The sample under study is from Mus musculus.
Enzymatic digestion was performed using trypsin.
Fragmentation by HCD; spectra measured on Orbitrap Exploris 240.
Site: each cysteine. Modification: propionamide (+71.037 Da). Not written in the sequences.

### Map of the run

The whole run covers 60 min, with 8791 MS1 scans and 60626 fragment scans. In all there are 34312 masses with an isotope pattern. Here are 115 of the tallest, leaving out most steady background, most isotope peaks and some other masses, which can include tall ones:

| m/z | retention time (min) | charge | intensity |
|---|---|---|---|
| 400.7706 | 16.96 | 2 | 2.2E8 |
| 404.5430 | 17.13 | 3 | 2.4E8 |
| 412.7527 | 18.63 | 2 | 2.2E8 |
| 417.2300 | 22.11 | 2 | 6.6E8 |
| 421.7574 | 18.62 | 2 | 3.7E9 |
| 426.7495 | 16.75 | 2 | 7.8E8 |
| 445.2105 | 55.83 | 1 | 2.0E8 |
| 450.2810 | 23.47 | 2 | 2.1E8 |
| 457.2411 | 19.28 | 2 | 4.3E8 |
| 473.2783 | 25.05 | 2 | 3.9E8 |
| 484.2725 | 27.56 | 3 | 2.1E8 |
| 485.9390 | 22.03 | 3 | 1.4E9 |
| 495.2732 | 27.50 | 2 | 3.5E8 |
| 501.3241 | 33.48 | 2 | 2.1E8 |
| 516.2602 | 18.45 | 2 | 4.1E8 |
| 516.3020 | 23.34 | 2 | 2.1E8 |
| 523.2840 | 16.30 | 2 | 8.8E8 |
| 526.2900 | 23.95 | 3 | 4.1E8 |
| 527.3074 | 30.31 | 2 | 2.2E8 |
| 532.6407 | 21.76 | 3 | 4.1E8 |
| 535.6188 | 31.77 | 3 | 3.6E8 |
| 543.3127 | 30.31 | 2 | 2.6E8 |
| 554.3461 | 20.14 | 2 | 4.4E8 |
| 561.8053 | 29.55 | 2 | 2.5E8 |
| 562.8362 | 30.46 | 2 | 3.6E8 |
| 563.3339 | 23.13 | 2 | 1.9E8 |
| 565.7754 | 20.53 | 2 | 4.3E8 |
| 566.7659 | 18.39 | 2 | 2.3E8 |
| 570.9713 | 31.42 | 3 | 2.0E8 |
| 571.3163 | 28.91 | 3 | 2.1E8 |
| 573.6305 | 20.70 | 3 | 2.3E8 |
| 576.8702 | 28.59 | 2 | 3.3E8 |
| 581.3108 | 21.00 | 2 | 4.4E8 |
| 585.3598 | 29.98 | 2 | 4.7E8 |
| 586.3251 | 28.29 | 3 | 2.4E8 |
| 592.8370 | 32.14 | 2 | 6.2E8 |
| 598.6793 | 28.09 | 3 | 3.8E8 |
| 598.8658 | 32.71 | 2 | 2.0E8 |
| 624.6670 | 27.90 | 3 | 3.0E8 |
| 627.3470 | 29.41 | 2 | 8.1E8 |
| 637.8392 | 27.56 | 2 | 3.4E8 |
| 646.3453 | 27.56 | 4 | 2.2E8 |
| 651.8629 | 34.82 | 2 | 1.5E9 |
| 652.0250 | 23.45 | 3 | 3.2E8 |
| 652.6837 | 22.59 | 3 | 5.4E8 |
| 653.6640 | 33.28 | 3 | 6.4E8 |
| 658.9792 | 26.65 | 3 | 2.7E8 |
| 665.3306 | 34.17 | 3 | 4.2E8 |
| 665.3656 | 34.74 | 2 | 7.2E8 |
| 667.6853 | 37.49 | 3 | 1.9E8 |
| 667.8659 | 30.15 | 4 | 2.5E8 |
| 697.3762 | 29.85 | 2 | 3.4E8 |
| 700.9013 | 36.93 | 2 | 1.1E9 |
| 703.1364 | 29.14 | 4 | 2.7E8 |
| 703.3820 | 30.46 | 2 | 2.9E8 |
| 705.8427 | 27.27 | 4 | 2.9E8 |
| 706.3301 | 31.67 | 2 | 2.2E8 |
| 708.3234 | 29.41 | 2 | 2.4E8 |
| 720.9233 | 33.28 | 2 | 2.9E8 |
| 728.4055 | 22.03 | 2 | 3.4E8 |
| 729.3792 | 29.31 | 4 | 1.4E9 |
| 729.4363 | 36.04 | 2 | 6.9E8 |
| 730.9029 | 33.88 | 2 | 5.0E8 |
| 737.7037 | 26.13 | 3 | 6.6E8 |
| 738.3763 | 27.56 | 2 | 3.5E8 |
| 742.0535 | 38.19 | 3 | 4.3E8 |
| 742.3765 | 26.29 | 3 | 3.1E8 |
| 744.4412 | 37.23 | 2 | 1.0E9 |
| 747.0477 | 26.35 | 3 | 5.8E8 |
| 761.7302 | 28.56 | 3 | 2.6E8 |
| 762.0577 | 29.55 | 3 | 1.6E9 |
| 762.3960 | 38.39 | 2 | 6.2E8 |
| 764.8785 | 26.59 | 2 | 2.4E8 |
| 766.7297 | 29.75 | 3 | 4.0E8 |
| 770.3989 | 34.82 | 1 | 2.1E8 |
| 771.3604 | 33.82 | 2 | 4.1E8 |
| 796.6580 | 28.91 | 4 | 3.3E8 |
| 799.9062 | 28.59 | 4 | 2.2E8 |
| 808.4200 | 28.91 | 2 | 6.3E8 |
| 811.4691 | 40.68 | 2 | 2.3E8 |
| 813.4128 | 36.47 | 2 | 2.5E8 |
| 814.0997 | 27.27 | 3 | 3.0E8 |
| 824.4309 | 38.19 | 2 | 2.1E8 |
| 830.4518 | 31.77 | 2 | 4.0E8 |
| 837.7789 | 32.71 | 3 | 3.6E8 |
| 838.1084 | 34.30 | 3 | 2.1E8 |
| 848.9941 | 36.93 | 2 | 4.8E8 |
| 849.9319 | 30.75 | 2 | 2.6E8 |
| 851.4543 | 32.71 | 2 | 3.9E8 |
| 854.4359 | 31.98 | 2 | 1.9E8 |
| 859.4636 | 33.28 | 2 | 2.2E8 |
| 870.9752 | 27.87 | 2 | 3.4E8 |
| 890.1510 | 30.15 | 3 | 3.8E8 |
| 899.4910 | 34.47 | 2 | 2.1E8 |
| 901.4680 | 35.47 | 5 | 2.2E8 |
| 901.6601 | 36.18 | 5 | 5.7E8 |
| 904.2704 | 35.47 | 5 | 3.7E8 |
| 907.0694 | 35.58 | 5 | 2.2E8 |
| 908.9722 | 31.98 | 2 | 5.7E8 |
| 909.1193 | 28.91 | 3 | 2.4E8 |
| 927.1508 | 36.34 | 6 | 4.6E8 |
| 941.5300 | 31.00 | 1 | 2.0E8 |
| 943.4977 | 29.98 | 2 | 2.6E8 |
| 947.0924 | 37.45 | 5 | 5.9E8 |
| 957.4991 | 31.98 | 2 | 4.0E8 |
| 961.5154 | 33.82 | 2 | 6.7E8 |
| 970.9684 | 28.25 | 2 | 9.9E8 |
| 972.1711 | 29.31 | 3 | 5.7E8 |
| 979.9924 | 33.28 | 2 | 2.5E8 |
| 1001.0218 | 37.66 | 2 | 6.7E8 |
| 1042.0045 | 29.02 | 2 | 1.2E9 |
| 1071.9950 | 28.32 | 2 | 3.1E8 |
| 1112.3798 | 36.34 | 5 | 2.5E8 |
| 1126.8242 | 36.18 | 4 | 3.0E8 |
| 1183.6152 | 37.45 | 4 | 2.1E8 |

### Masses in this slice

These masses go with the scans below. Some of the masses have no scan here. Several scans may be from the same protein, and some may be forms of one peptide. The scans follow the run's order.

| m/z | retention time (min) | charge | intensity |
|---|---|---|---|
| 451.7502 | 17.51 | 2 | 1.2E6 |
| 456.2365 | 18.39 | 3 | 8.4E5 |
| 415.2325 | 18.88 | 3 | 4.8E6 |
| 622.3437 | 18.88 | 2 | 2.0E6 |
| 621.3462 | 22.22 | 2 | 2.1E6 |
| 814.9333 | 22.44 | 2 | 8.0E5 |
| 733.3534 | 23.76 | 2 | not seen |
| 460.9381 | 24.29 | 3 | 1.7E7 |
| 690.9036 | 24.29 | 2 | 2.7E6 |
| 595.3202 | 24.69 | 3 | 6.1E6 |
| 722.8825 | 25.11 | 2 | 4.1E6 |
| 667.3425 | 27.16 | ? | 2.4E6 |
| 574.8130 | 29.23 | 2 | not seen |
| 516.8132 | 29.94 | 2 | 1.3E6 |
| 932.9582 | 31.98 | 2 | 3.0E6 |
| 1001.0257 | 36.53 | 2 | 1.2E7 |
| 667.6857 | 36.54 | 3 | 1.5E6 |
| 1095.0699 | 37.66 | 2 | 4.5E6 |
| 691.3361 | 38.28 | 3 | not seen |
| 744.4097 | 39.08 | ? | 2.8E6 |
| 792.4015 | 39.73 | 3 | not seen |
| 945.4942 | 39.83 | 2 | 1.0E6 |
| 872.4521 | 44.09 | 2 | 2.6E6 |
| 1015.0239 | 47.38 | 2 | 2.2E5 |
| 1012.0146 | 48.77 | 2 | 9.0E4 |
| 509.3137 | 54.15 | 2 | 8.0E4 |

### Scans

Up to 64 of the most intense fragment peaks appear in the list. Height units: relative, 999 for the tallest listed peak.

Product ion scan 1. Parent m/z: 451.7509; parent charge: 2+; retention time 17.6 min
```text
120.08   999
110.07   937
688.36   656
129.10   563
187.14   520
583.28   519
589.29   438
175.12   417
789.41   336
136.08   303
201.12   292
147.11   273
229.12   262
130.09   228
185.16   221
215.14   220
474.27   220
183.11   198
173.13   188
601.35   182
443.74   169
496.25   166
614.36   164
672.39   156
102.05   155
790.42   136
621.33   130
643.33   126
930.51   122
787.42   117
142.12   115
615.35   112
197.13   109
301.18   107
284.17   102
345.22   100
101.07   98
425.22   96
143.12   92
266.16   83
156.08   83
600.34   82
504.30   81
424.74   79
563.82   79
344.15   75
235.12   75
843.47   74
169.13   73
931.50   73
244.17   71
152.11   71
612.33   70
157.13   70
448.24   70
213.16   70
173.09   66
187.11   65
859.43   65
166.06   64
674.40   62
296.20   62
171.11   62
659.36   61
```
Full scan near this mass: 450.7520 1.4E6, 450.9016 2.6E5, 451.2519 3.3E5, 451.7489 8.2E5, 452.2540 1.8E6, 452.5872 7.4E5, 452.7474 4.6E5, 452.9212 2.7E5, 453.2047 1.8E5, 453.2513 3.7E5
Interpreted peaks:
m/z 175.12: y1
m/z 345.22: y3
m/z 474.27: y4
m/z 589.29: y5
m/z 688.36: y6
m/z 789.41: y7
m/z 215.14: b2
m/z 197.13: b2-H2O
m/z 296.20: b3-H2O
m/z 187.14: a2
m/z 344.15: internal-VDE
m/z 102.05: Imm-E
Candidate: LTVDEAVR
Conf.: fairly confident
From: Plectin (Plec, Q9QXS1)

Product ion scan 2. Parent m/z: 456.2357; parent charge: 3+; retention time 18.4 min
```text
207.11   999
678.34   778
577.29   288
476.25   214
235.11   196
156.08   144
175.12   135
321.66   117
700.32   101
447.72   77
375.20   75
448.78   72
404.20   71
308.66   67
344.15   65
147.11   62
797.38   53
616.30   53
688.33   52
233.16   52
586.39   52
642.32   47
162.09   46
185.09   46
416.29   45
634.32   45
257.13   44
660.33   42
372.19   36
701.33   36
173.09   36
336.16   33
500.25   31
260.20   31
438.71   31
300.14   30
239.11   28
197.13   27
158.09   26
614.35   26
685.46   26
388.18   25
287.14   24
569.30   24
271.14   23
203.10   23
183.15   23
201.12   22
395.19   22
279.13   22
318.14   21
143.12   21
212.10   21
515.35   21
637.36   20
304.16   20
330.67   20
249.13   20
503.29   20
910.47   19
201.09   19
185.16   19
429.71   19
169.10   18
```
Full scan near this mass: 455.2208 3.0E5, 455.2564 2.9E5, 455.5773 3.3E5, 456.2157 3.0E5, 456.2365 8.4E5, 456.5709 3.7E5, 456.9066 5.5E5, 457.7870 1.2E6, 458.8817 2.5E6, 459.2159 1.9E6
Interpreted peaks:
m/z 156.08: y1
m/z 257.13: y2
m/z 344.15: y3
m/z 201.09: b2
m/z 700.32: b6
m/z 797.38: b7
m/z 910.47: b8
m/z 239.11: y2-H2O
m/z 173.09: a2
Candidate: AELRDDPIISTH
Conf.: fairly confident
From: 26S proteasome non-ATPase regulatory subunit 11 (Psmd11, Q8BG32)

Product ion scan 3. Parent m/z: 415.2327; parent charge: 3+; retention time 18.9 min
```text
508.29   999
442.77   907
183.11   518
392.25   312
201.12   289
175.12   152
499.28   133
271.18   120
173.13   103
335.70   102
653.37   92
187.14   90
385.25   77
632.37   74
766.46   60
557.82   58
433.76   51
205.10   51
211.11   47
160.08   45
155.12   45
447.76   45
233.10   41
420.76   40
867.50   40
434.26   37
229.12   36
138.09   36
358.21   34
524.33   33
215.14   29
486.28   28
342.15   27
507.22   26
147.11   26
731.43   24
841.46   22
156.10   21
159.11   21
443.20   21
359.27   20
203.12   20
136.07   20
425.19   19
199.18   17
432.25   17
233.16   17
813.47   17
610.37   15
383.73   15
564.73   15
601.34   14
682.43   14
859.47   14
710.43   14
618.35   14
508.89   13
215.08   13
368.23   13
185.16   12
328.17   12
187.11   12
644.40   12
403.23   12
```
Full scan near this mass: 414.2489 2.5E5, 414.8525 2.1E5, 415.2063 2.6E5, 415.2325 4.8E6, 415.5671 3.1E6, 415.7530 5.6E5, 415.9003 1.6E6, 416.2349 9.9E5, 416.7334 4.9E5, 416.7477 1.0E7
Interpreted peaks:
m/z 175.12: y1
m/z 385.25: y3
m/z 271.18: y4(2+)
m/z 335.70: y5(2+)
m/z 392.25: y6(2+)
m/z 442.77: y7(2+)
m/z 508.29: y8(2+)
m/z 557.82: y9(2+)
m/z 229.12: b2
m/z 368.23: y3-NH3
m/z 524.33: y4-NH3
m/z 653.37: y5-NH3
m/z 766.46: y6-NH3
m/z 383.73: y6-NH3(2+)
m/z 867.50: y7-NH3
m/z 433.76: y7-H2O(2+)
m/z 434.26: y7-NH3(2+)
m/z 499.28: y8-H2O(2+)
m/z 211.11: b2-H2O
m/z 342.15: b3-H2O
m/z 201.12: a2
m/z 187.14: internal-TL-CO
m/z 205.10: internal-MT-CO
m/z 215.08: internal-MT-H2O
m/z 215.14: internal-TL
m/z 233.10: internal-MT
Candidate: EVMTLERPLR
Conf.: confident
From: Phospholipid scramblase 1 (Plscr1, Q9JJ00)

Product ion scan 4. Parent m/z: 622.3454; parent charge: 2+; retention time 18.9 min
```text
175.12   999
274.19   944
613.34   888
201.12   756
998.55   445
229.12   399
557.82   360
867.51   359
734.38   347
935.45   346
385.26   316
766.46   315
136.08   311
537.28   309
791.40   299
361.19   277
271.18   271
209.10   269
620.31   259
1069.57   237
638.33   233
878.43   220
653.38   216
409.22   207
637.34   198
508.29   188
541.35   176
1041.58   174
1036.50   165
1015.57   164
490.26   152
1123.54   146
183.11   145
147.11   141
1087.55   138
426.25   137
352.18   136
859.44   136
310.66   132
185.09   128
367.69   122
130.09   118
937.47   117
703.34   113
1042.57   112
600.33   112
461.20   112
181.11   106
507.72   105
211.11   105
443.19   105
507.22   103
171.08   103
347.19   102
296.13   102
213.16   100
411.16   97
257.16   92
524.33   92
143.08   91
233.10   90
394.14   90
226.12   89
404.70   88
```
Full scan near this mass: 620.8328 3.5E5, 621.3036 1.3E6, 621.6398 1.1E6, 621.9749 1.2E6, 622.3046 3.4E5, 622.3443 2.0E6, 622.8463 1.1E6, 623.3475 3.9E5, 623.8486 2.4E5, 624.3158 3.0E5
Same neutral mass as scan 3, at another charge and at about the same time. The peaks in common include scan 3's b2, y1, y3, y8(2+) and y9(2+).
Interpreted peaks:
m/z 175.12: y1
m/z 385.26: y3
m/z 541.35: y4
m/z 1015.57: y8
m/z 508.29: y8(2+)
m/z 557.82: y9(2+)
m/z 229.12: b2
m/z 461.20: b4
m/z 703.34: b6
m/z 859.44: b7
m/z 1069.57: b9
m/z 271.18: y2-NH3
m/z 524.33: y4-NH3
m/z 653.38: y5-NH3
m/z 766.46: y6-NH3
m/z 867.51: y7-NH3
m/z 998.55: y8-NH3
m/z 211.11: b2-H2O
m/z 443.19: b4-H2O
m/z 201.12: a2
m/z 1041.58: a9
m/z 613.34: precursor-H2O(2+)
m/z 233.10: internal-MT
Candidate: EVMTLERPLR
Conf.: confident
From: Phospholipid scramblase 1 (Plscr1, Q9JJ00)
Likely co-fragmented peptide: HASLQTTSTGSGPFTDVR, 3+, precursor 621.30. Ions: b2 209.10, y2 274.19, b3 296.13, b4 409.22, y4 490.26, b5 537.28, y5 637.34, b6 638.33, y6 734.38, y9 935.45, y10 1036.50, y11 1123.54

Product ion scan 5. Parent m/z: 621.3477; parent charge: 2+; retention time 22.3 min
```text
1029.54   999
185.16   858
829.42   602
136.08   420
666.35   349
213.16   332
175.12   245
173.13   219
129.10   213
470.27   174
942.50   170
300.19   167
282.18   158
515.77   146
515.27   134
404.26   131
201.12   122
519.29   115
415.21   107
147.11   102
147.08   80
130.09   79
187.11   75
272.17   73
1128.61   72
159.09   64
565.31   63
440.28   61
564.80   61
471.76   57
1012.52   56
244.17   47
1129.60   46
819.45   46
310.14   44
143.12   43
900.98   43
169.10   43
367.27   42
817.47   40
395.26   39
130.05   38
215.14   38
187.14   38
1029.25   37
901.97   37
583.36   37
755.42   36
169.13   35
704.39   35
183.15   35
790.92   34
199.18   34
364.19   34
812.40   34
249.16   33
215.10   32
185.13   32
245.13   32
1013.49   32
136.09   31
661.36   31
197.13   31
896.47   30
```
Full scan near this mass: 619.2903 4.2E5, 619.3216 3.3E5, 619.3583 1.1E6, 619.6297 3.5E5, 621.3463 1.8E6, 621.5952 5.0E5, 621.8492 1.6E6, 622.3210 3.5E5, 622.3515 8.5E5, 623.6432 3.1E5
Interpreted peaks:
m/z 175.12: y1
m/z 404.26: y3
m/z 519.29: y4
m/z 666.35: y5
m/z 829.42: y6
m/z 415.21: y6(2+)
m/z 942.50: y7
m/z 471.76: y7(2+)
m/z 1029.54: y8
m/z 515.27: y8(2+)
m/z 1128.61: y9
m/z 564.80: y9(2+)
m/z 213.16: b2
m/z 300.19: b3
m/z 1012.52: y8-NH3
m/z 282.18: b3-H2O
m/z 395.26: b4-H2O
m/z 185.16: a2
m/z 169.10: internal-VS-H2O
m/z 173.13: internal-SL-CO
m/z 187.11: internal-VS
m/z 201.12: internal-SL
m/z 364.19: internal-SLY
m/z 136.08: Imm-Y
m/z 515.77: y8(2+) M+1
Candidate: LVSLYFDTKR
Conf.: confident
From: 26S proteasome non-ATPase regulatory subunit 11 (Psmd11, Q8BG32)

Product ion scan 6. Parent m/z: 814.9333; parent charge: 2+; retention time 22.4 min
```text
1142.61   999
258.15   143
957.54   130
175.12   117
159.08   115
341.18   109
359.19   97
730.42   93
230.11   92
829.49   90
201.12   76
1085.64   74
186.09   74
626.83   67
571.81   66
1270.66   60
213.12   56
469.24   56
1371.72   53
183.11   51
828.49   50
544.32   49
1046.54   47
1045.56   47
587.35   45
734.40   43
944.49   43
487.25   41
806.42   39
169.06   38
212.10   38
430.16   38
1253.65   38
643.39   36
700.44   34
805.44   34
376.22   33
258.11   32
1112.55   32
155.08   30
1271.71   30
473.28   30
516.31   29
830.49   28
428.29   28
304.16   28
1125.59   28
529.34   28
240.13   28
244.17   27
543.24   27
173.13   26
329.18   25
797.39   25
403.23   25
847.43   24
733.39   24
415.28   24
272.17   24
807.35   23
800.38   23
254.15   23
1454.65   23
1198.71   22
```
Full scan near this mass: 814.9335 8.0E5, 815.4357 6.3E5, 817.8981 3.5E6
Interpreted peaks:
m/z 175.12: y1
m/z 304.16: y2
m/z 403.23: y3
m/z 516.31: y4
m/z 587.35: y5
m/z 700.44: y6
m/z 828.49: y7
m/z 957.54: y8
m/z 1085.64: y9
m/z 1198.71: y10
m/z 186.09: b2
m/z 430.16: b4
m/z 543.24: b5
m/z 800.38: b7
m/z 1112.55: b10
m/z 169.06: b2-NH3
m/z 805.44: precursor-H2O(2+)
m/z 829.49: y7 M+1
Candidate: GQEDLKEQLAIVER as its M+1 isotope
Conf.: fairly confident

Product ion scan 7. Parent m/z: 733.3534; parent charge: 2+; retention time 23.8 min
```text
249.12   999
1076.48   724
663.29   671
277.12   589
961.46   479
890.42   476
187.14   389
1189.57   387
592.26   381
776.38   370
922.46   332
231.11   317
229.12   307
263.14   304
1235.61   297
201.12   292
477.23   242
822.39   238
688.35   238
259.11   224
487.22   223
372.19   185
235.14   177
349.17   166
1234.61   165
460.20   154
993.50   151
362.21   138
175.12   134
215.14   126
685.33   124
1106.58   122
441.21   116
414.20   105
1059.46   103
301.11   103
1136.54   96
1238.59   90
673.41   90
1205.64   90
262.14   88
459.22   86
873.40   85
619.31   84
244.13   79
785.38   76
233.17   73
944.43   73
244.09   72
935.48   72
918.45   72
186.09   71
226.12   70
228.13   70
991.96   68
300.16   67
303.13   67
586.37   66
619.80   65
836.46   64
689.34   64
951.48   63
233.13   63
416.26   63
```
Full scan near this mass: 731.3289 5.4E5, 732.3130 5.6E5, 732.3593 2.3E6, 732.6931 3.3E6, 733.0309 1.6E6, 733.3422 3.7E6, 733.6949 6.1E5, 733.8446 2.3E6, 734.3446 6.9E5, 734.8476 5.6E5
Interpreted peaks:
m/z 175.12: y1
m/z 685.33: y5
m/z 822.39: y6
m/z 935.48: y7
m/z 1136.54: y9
m/z 619.31: y10(2+)
m/z 229.12: b2
m/z 918.45: y7-NH3
m/z 201.12: a2
Candidate: DITSNIHFEAYR
Conf.: fairly confident
From: Septin-9 (Septin9, Q80UG5)

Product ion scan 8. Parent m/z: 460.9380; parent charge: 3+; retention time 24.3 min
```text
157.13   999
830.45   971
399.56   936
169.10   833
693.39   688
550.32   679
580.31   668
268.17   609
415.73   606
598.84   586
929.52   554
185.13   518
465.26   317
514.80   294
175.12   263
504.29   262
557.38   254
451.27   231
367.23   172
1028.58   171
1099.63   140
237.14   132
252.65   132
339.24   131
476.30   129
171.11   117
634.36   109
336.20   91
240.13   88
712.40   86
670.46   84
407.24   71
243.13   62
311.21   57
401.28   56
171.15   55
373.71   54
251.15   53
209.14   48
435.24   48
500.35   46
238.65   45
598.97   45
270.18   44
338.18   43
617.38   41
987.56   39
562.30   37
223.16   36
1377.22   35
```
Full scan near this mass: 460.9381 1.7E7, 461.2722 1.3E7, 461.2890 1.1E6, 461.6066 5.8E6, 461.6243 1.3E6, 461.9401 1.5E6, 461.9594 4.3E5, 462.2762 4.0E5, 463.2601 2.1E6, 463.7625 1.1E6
Interpreted peaks:
m/z 175.12: y1
m/z 338.18: y2
m/z 451.27: y3
m/z 580.31: y4
m/z 693.39: y5
m/z 830.45: y6
m/z 415.73: y6(2+)
m/z 929.52: y7
m/z 465.26: y7(2+)
m/z 1028.58: y8
m/z 514.80: y8(2+)
m/z 1099.63: y9
m/z 550.32: y9(2+)
m/z 598.84: y10(2+)
m/z 399.56: y10(3+)
m/z 634.36: y11(2+)
m/z 185.13: b2
m/z 562.30: y4-H2O
m/z 157.13: a2
m/z 169.10: internal-AP
m/z 171.11: internal-AV
m/z 209.14: internal-VH-CO
m/z 223.16: internal-HI-CO
m/z 237.14: internal-VH
m/z 240.13: internal-APA
m/z 243.13: internal-IE
m/z 251.15: internal-HI
m/z 268.17: internal-PAV
m/z 270.18: internal-AVV
m/z 336.20: internal-VVH
m/z 367.23: internal-PAVV
m/z 407.24: internal-AVVH
m/z 504.29: internal-PAVVH
m/z 617.38: internal-PAVVHI
Candidate: IAPAVVHIELYR
Conf.: confident
From: Serine protease HTRA1 (Htra1, Q9R118)

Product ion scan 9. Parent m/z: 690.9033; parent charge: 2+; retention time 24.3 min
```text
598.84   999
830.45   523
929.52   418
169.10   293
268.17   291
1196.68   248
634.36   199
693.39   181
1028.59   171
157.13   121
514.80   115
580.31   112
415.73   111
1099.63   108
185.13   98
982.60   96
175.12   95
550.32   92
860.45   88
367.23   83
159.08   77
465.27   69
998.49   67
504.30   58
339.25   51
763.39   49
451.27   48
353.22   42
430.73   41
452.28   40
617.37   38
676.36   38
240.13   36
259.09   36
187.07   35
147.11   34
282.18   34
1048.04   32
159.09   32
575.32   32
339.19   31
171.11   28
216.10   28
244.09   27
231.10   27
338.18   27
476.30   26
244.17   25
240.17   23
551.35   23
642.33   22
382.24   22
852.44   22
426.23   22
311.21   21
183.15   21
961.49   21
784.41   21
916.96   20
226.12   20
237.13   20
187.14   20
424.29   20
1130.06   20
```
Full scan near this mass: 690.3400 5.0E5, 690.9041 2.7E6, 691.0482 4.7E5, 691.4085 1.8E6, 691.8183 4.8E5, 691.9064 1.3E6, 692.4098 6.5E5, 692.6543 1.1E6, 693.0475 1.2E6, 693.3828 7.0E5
The same neutral mass as scan 8, at another charge and at about the same time. Shared peaks include scan 8's y7, y7(2+), y8, y8(2+), y9, y9(2+), y10(2+) and y11(2+).
Interpreted peaks:
m/z 175.12: y1
m/z 338.18: y2
m/z 451.27: y3
m/z 580.31: y4
m/z 693.39: y5
m/z 830.45: y6
m/z 415.73: y6(2+)
m/z 929.52: y7
m/z 465.27: y7(2+)
m/z 1028.59: y8
m/z 514.80: y8(2+)
m/z 1099.63: y9
m/z 550.32: y9(2+)
m/z 1196.68: y10
m/z 598.84: y10(2+)
m/z 634.36: y11(2+)
m/z 185.13: b2
m/z 282.18: b3
m/z 353.22: b4
m/z 551.35: b6
m/z 676.36: y5-NH3
m/z 157.13: a2
m/z 169.10: internal-AP
m/z 171.11: internal-AV
m/z 240.13: internal-APA
m/z 268.17: internal-PAV
m/z 367.23: internal-PAVV
m/z 504.30: internal-PAVVH
m/z 617.37: internal-PAVVHI
Candidate: IAPAVVHIELYR
Conf.: confident
From: Serine protease HTRA1 (Htra1, Q9R118)

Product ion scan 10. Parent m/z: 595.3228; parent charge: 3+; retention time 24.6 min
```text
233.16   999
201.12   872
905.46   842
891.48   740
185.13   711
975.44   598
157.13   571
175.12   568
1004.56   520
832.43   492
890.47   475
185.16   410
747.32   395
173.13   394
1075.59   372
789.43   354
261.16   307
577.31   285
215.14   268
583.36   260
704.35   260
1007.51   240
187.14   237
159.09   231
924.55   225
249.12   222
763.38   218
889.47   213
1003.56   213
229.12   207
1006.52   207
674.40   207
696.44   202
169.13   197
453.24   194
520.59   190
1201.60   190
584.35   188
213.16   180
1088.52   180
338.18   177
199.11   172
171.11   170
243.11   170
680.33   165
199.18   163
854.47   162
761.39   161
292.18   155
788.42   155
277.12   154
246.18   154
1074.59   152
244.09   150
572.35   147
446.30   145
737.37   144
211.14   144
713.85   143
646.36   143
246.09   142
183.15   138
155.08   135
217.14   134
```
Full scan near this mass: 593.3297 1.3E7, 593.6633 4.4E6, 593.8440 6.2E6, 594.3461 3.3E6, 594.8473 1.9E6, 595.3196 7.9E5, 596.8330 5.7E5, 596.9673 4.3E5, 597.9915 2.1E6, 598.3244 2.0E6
Interpreted peaks:
m/z 246.18: y2
m/z 446.30: y4
m/z 583.36: y5
m/z 292.18: y5(2+)
m/z 696.44: y6
m/z 924.55: y8
m/z 747.32: b7
m/z 975.44: b9
m/z 1088.52: b10
m/z 1201.60: b11
m/z 215.14: y4-NH3(2+)
m/z 704.35: b13-H2O(2+)
Candidate: STDREASIDILHSIVK
Conf.: fairly confident
From: 26S proteasome non-ATPase regulatory subunit 11 (Psmd11, Q8BG32)

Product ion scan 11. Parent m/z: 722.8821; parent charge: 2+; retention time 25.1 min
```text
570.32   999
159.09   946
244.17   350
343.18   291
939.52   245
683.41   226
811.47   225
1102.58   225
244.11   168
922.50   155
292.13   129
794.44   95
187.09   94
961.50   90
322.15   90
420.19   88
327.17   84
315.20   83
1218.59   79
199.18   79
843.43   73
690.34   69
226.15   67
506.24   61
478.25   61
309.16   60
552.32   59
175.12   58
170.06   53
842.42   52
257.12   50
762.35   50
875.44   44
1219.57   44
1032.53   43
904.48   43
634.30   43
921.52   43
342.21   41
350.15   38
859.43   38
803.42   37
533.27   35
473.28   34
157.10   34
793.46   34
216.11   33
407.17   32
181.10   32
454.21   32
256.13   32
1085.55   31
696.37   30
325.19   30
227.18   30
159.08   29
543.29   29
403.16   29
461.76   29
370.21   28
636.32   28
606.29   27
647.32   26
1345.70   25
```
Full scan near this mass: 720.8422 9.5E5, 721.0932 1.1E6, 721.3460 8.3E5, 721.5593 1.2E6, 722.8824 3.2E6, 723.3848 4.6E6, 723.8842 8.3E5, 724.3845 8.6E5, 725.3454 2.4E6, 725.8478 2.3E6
Interpreted peaks:
m/z 175.12: y1
m/z 690.34: y6
m/z 803.42: y7
m/z 904.48: y8
m/z 961.50: y9
m/z 1032.53: y10
m/z 1218.59: y12
m/z 227.18: b2
m/z 342.21: b3
m/z 1085.55: y11-H2O
m/z 543.29: y11-H2O(2+)
m/z 794.44: b9-H2O
m/z 199.18: a2
Candidate: LIDAAGTLGTDELR
Conf.: fairly confident
From: Ribosomal biogenesis protein LAS1L (Las1l, A2BE28)

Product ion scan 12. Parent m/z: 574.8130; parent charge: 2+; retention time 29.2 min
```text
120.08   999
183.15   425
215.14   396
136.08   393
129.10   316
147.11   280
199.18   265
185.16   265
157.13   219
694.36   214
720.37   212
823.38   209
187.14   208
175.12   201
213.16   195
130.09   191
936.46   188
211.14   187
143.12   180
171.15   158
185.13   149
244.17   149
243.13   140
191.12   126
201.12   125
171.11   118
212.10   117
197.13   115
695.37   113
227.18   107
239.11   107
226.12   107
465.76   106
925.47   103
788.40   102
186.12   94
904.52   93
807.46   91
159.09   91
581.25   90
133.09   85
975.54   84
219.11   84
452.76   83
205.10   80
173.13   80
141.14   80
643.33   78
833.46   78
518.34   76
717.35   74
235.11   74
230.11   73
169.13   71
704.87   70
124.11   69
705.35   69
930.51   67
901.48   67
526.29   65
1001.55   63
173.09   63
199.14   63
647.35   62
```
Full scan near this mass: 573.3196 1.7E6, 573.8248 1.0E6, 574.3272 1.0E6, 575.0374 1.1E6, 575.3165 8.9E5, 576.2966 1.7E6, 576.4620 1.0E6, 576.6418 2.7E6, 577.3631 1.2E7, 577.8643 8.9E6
Interpreted peaks:
m/z 147.11: y1
m/z 244.17: y2
m/z 720.37: y6
m/z 833.46: y7
m/z 930.51: y8
m/z 465.76: y8(2+)
m/z 1001.55: y9
m/z 219.11: b2
m/z 129.10: y1-H2O
m/z 130.09: y1-NH3
m/z 191.12: a2
m/z 120.08: Imm-F
Candidate: FAPIMITMPK
Conf.: confident
From: Cartilage intermediate layer protein 1 (Cilp, Q66K08)

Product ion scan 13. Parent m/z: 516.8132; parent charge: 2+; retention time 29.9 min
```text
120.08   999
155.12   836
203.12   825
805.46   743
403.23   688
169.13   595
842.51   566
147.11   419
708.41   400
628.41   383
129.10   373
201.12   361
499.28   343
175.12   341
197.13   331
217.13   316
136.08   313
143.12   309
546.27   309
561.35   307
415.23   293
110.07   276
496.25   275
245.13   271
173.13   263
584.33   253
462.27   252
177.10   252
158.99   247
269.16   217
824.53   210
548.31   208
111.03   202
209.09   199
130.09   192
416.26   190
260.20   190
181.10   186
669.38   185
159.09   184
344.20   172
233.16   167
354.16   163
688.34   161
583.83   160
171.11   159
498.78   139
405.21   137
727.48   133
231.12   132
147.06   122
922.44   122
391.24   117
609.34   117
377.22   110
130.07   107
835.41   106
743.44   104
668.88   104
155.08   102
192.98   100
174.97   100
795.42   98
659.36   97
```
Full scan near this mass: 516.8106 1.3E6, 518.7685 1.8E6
Interpreted peaks:
m/z 175.12: y1
m/z 416.26: y3
m/z 628.41: y5
m/z 727.48: y6
m/z 824.53: y7
m/z 209.09: b2
m/z 405.21: b4
m/z 181.10: a2
m/z 377.22: a4
Candidate: [Gln->pyro-Glu]-QPPVIVLQR
Conf.: fairly confident
From: Serine protease HTRA1 (Htra1, Q9R118)

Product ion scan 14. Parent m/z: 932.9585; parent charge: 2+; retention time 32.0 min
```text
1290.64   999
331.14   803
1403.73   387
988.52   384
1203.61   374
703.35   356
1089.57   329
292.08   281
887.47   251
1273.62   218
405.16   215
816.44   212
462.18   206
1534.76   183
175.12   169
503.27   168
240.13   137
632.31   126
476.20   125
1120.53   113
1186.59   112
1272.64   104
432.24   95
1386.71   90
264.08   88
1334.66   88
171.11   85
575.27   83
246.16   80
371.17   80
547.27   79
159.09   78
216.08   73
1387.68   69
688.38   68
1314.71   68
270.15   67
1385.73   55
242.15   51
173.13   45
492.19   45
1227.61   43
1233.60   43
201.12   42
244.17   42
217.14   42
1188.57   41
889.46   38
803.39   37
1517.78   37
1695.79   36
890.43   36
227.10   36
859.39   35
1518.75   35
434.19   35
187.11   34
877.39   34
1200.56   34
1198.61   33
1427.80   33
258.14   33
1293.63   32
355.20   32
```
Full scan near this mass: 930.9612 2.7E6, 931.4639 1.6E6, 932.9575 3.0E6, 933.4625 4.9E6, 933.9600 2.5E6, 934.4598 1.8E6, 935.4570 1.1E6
Interpreted peaks:
m/z 175.12: y1
m/z 246.16: y2
m/z 432.24: y3
m/z 503.27: y4
m/z 632.31: y5
m/z 703.35: y6
m/z 816.44: y7
m/z 887.47: y8
m/z 988.52: y9
m/z 1089.57: y10
m/z 1203.61: y11
m/z 1290.64: y12
m/z 171.11: b2
m/z 476.20: b4
m/z 575.27: b5
m/z 877.39: b8
m/z 1233.60: b12
m/z 1186.59: y11-NH3
m/z 1272.64: y12-H2O
m/z 1273.62: y12-NH3
m/z 859.39: b8-H2O
m/z 547.27: a5
m/z 187.11: internal-VS
m/z 405.16: internal-VCM
m/z 492.19: internal-CMVS
m/z 159.09: Imm-W
Candidate: AVCMVSNTTAIAEAWAR
Conf.: leaning

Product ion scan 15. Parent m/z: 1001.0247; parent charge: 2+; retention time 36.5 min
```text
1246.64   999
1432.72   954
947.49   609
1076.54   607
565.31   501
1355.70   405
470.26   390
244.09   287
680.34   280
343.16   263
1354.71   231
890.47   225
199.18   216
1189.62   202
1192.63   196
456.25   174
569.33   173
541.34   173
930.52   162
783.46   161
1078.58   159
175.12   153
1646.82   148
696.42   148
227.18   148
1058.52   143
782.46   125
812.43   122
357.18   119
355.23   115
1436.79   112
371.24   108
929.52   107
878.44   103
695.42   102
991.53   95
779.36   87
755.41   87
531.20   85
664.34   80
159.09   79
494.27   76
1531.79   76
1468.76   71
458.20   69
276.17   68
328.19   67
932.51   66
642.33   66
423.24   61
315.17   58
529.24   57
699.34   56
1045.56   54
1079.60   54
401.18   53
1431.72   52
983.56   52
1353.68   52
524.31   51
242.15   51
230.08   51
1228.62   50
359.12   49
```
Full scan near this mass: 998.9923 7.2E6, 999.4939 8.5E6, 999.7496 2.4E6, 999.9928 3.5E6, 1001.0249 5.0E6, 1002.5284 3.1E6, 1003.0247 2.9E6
Interpreted peaks:
m/z 175.12: y1
m/z 276.17: y2
m/z 423.24: y3
m/z 494.27: y4
m/z 565.31: y5
m/z 680.34: y6
m/z 890.47: y8
m/z 947.49: y9
m/z 1076.54: y10
m/z 1189.62: y11
m/z 1246.64: y12
m/z 1432.72: y13
m/z 1531.79: y14
m/z 1646.82: y15
m/z 227.18: b2
m/z 355.23: b3
m/z 470.26: b4
m/z 569.33: b5
m/z 755.41: b6
m/z 812.43: b7
m/z 1058.52: y10-H2O
m/z 1228.62: y12-H2O
m/z 199.18: a2
m/z 541.34: a5
m/z 242.15: internal-IQ
m/z 244.09: internal-QD
m/z 343.16: internal-QDV
m/z 357.18: internal-IQD
m/z 401.18: internal-DVW
m/z 456.25: internal-IQDV
m/z 529.24: internal-QDVW
m/z 159.09: Imm-W
Candidate: LIQDVWGIEGPIDAAFTR
Conf.: confident
From: Vitronectin (Vtn, P29788)

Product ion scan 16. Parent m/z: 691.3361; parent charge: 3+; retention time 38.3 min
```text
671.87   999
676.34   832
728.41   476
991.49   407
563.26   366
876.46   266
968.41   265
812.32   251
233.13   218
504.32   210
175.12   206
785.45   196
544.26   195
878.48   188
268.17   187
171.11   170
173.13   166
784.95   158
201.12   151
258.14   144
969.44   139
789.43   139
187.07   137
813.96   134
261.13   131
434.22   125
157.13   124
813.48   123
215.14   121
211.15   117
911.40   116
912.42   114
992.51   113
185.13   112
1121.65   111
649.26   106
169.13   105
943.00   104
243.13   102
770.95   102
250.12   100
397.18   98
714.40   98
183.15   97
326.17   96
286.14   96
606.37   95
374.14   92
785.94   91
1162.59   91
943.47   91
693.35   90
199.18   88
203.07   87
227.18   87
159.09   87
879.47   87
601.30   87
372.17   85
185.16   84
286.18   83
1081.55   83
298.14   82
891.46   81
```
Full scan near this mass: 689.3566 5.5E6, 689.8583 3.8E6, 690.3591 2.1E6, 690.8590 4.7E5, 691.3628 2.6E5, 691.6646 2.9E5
Interpreted peaks:
m/z 175.12: y1
m/z 434.22: y3
m/z 563.26: y4
m/z 676.34: y5
m/z 789.43: y6
m/z 876.46: y7
m/z 991.49: y8
m/z 649.26: b6
m/z 812.32: b7
m/z 911.40: b8
m/z 968.41: b9
m/z 286.14: internal-GID
m/z 374.14: internal-PM[Oxidation]E
Candidate: APM[Oxidation]EFGYVGIDSILEQMR
Conf.: fairly confident
From: Septin-9 (Septin9, Q80UG5)

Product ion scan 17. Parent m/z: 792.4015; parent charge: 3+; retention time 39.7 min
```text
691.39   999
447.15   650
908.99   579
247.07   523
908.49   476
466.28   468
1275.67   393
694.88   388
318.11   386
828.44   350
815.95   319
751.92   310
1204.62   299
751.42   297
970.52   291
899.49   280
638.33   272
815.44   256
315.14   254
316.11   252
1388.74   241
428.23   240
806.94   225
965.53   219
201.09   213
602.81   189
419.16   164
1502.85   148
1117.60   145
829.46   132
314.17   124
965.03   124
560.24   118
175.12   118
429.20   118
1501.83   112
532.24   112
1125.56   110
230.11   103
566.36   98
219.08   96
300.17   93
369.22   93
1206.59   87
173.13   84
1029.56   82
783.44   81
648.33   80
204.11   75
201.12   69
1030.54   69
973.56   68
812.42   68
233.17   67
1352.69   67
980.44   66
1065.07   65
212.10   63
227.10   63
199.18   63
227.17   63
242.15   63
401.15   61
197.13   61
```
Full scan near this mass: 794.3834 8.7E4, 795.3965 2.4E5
Interpreted peaks:
m/z 175.12: y1
m/z 369.22: y3
m/z 466.28: y4
m/z 691.39: y6
m/z 828.44: y7
m/z 899.49: y8
m/z 970.52: y9
m/z 1117.60: y10
m/z 1204.62: y11
m/z 602.81: y11(2+)
m/z 1275.67: y12
m/z 638.33: y12(2+)
m/z 1388.74: y13
m/z 694.88: y13(2+)
m/z 1501.83: y14
m/z 751.42: y14(2+)
m/z 815.44: y15(2+)
m/z 908.49: y16(2+)
m/z 965.03: y17(2+)
m/z 1029.56: y18(2+)
m/z 1065.07: y19(2+)
m/z 247.07: b2
m/z 318.11: b3
m/z 447.15: b4
m/z 560.24: b5
m/z 806.94: y15-NH3(2+)
m/z 219.08: a2
m/z 419.16: a4
m/z 199.18: internal-LL-CO
m/z 201.09: internal-AE
m/z 227.17: internal-LL
m/z 242.15: internal-QL
m/z 300.17: internal-IW
m/z 314.17: internal-AEI
m/z 315.14: internal-WQ
m/z 316.11: internal-DAE
m/z 428.23: internal-IWQ
m/z 429.20: internal-DAEI
m/z 751.92: y14(2+) M+1
m/z 815.95: y15(2+) M+1
m/z 908.99: y16(2+) M+1
m/z 965.53: y17(2+) M+1
Candidate: MDAEIWQLLASFAAHPQPPPR
Conf.: confident
From: Perlecan (heparan sulfate proteoglycan 2) (Hspg2, A0A571BD72)

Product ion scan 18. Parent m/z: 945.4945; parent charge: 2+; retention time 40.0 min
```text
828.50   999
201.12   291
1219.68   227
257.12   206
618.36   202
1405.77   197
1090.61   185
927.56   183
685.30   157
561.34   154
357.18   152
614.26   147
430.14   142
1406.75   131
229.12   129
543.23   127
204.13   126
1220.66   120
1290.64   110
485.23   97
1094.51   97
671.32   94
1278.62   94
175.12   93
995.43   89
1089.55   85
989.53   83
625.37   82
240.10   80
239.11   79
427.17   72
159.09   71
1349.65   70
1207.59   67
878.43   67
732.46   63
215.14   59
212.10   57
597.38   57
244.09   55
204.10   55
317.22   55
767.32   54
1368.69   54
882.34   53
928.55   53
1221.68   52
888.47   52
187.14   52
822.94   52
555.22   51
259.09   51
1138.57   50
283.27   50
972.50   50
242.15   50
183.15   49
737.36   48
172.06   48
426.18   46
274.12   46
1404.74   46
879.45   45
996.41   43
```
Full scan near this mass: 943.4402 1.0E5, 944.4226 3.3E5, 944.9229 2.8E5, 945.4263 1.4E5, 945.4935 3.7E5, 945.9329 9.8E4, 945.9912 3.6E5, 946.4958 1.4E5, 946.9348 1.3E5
Interpreted peaks:
m/z 204.13: y2
m/z 317.22: y3
m/z 561.34: y5
m/z 618.36: y6
m/z 828.50: y8
m/z 927.56: y9
m/z 1219.68: y11
m/z 1405.77: y12
m/z 229.12: b2
m/z 357.18: b3
m/z 485.23: b4
m/z 671.32: b5
m/z 201.12: a2
m/z 242.15: internal-IQ
m/z 257.12: internal-QQ
m/z 625.37: internal-PLGPFL
m/z 159.09: Imm-W
Candidate: DIQQWEYVPLGPFLGK
Conf.: confident
From: Fumarylacetoacetase (Fah, P35505)

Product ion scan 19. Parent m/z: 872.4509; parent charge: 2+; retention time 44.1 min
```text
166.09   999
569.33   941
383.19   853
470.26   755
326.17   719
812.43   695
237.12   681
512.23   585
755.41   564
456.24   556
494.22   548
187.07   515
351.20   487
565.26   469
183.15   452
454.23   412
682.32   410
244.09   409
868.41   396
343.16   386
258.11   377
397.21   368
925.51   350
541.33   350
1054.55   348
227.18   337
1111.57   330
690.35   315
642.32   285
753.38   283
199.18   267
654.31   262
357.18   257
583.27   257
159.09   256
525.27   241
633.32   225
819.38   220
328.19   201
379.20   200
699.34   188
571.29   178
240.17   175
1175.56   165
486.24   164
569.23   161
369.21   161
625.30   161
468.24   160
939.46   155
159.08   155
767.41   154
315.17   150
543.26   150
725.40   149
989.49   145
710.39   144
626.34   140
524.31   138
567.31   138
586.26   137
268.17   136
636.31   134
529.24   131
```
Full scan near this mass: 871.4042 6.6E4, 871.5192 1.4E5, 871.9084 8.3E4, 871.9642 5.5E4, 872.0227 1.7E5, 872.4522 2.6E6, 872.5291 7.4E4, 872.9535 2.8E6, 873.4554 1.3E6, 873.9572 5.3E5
Compared with scan 15, this peptide measures about 257.15 Da lighter. The peaks in common include scan 15's b2, b4, b5, b6 and b7. Shifted by that mass: that scan's y3 to 166.09 (y1 here), y4 to 237.12 (y2 here), y8 to 633.32 (y6 here), y9 to 690.35 (y7 here), y10 to 819.38 (y8 here).
Interpreted peaks:
m/z 166.09: y1
m/z 237.12: y2
m/z 633.32: y6
m/z 690.35: y7
m/z 819.38: y8
m/z 989.49: y10
m/z 1175.56: y11
m/z 227.18: b2
m/z 470.26: b4
m/z 569.33: b5
m/z 755.41: b6
m/z 812.43: b7
m/z 925.51: b8
m/z 1054.55: b9
m/z 1111.57: b10
m/z 199.18: a2
m/z 541.33: a5
m/z 258.11: internal-DAA
m/z 268.17: internal-GPI
m/z 326.17: internal-PID
m/z 343.16: internal-QDV
m/z 383.19: internal-GPID
m/z 397.21: internal-IEGP
m/z 456.24: internal-IQDV
m/z 468.24: internal-PIDAA
m/z 486.24: internal-WGIE
m/z 529.24: internal-QDVW
m/z 159.09: Imm-W
Candidate: LIQDVWGIEGPIDAAF
Conf.: confident
From: Vitronectin (Vtn, P29788)

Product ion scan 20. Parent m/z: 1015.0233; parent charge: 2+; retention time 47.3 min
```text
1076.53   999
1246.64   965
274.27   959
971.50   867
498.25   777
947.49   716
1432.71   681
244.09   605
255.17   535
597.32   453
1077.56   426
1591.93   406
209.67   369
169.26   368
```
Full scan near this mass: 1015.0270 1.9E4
Interpreted peaks:
m/z 947.49: y9
m/z 1076.53: y10
m/z 1246.64: y12
m/z 1432.71: y13
m/z 255.17: b2
m/z 498.25: b4
m/z 597.32: b5
m/z 244.09: internal-QD
Candidate: [Formyl]-LIQDVWGIEGPIDAAFTR
Conf.: doubtful
From: Vitronectin (Vtn, P29788), if the peptide is right

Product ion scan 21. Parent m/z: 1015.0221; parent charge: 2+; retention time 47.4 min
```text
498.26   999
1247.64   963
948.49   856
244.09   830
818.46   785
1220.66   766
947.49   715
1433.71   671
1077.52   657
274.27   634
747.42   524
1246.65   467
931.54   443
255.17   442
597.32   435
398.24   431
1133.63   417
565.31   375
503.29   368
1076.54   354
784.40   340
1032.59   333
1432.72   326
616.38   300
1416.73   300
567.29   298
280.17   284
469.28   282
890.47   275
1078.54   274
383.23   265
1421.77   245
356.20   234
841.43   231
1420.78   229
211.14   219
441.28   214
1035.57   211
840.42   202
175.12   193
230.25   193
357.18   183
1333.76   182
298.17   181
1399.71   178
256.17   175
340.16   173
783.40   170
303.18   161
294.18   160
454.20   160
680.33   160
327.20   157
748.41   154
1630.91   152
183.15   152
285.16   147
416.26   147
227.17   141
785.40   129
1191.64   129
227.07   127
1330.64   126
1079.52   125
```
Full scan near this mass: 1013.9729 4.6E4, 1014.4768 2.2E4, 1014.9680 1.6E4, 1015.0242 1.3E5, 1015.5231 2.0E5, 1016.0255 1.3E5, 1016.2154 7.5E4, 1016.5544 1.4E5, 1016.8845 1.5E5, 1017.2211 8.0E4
Against scan 15, the neutral mass is about 27.99 Da heavier. The peaks in common include scan 15's y1, y5, y6, y8, y9, y10, y12 and y13. Moved by the same mass: that scan's b2 to 255.17, b3 to 383.23, b4 to 498.26, b5 to 597.32, b6 to 783.40.
Interpreted peaks:
m/z 175.12: y1
m/z 565.31: y5
m/z 680.33: y6
m/z 890.47: y8
m/z 947.49: y9
m/z 1076.54: y10
m/z 1246.65: y12
m/z 1432.72: y13
m/z 255.17: b2
m/z 383.23: b3
m/z 498.26: b4
m/z 597.32: b5
m/z 783.40: b6
m/z 840.42: b7
m/z 227.17: a2
m/z 357.18: internal-IQD
m/z 948.49: y9 M+1
Candidate: [Formyl]-LIQDVWGIEGPIDAAFTR
Conf.: fairly confident
From: Vitronectin (Vtn, P29788)

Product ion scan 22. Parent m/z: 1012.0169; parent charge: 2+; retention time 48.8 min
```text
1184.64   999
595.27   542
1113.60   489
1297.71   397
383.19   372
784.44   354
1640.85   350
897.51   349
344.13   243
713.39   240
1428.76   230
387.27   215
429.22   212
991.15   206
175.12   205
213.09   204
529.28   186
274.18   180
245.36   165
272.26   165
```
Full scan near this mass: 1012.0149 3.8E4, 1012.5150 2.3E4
Interpreted peaks:
m/z 175.12: y1
m/z 274.18: y2
m/z 387.27: y3
m/z 713.39: y5
m/z 784.44: y6
m/z 897.51: y7
m/z 1113.60: y9
m/z 1184.64: y10
m/z 1297.71: y11
m/z 1428.76: y12
m/z 1640.85: y14
m/z 383.19: b4
m/z 595.27: b6
m/z 213.09: internal-PD
m/z 344.13: internal-PDM
Candidate: [Gln->pyro-Glu]-QALSPDMLATDLAYYLVR
Conf.: confident
From: Argininosuccinate lyase (Asl, Q91YI0)

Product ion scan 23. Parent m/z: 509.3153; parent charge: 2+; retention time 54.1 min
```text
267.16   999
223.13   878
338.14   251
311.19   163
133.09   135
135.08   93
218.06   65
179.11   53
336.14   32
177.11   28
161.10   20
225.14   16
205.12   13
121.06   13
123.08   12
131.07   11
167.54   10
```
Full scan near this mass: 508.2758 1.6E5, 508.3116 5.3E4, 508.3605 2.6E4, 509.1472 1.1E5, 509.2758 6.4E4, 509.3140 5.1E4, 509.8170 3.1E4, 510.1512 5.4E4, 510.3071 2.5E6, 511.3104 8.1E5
Interpreted peaks: none
Candidate: none found

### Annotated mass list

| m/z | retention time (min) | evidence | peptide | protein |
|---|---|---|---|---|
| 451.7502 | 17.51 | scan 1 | LTVDEAVR | Plec |
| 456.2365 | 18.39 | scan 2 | AELRDDPIISTH | Psmd11 |
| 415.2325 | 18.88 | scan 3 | EVMTLERPLR | Plscr1 |
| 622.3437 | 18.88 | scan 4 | EVMTLERPLR | Plscr1 |
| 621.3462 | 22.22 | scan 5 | LVSLYFDTKR | Psmd11 |
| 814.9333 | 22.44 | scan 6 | GQEDLKEQLAIVER as its M+1 isotope | - |
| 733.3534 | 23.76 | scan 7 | DITSNIHFEAYR | Septin9 |
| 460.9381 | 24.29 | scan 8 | IAPAVVHIELYR | Htra1 |
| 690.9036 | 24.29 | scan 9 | IAPAVVHIELYR | Htra1 |
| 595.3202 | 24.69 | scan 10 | STDREASIDILHSIVK | Psmd11 |
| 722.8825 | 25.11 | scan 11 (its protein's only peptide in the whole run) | LIDAAGTLGTDELR | Las1l (rests on one peptide) |
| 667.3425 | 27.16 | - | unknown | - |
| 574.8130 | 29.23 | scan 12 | FAPIMITMPK | Cilp |
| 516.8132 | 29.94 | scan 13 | [Gln->pyro-Glu]-QPPVIVLQR | Htra1 |
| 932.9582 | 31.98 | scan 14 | AVCMVSNTTAIAEAWAR (uncertain) | - |
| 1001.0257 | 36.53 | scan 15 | LIQDVWGIEGPIDAAFTR | Vtn |
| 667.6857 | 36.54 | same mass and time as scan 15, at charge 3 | LIQDVWGIEGPIDAAFTR | Vtn |
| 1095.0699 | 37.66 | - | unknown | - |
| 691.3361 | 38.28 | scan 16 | APM[Oxidation]EFGYVGIDSILEQMR | Septin9 |
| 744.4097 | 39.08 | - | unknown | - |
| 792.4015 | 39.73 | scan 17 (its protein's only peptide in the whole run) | MDAEIWQLLASFAAHPQPPPR | Hspg2 (rests on one peptide) |
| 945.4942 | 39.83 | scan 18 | DIQQWEYVPLGPFLGK | Fah |
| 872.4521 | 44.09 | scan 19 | LIQDVWGIEGPIDAAF | Vtn |
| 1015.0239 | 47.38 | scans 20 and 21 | [Formyl]-LIQDVWGIEGPIDAAFTR | Vtn |
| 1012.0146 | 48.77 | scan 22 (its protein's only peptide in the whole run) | [Gln->pyro-Glu]-QALSPDMLATDLAYYLVR | Asl (rests on one peptide) |
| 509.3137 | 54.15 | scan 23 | unknown | - |

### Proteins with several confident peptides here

- Scans 2, 5 and 10: 3 peptides of 26S proteasome non-ATPase regulatory subunit 11 (Psmd11, Q8BG32). These scans cover residues 17-32, 133-142 and 311-322 of its 422 residues.
- Scans 7 and 16: 2 peptides of Septin-9 (Septin9, Q80UG5). These scans cover residues 270-287 and 548-559 of its 583 residues.
- Scans 8, 9 and 13: 2 peptides of Serine protease HTRA1 (Htra1, Q9R118). These scans cover residues 144-152 and 179-190 of its 480 residues.
- Scans 15, 19 and 21: 2 peptides of Vitronectin (Vtn, P29788). These scans cover residues 194-211 of its 478 residues. Scan 20 may belong here too.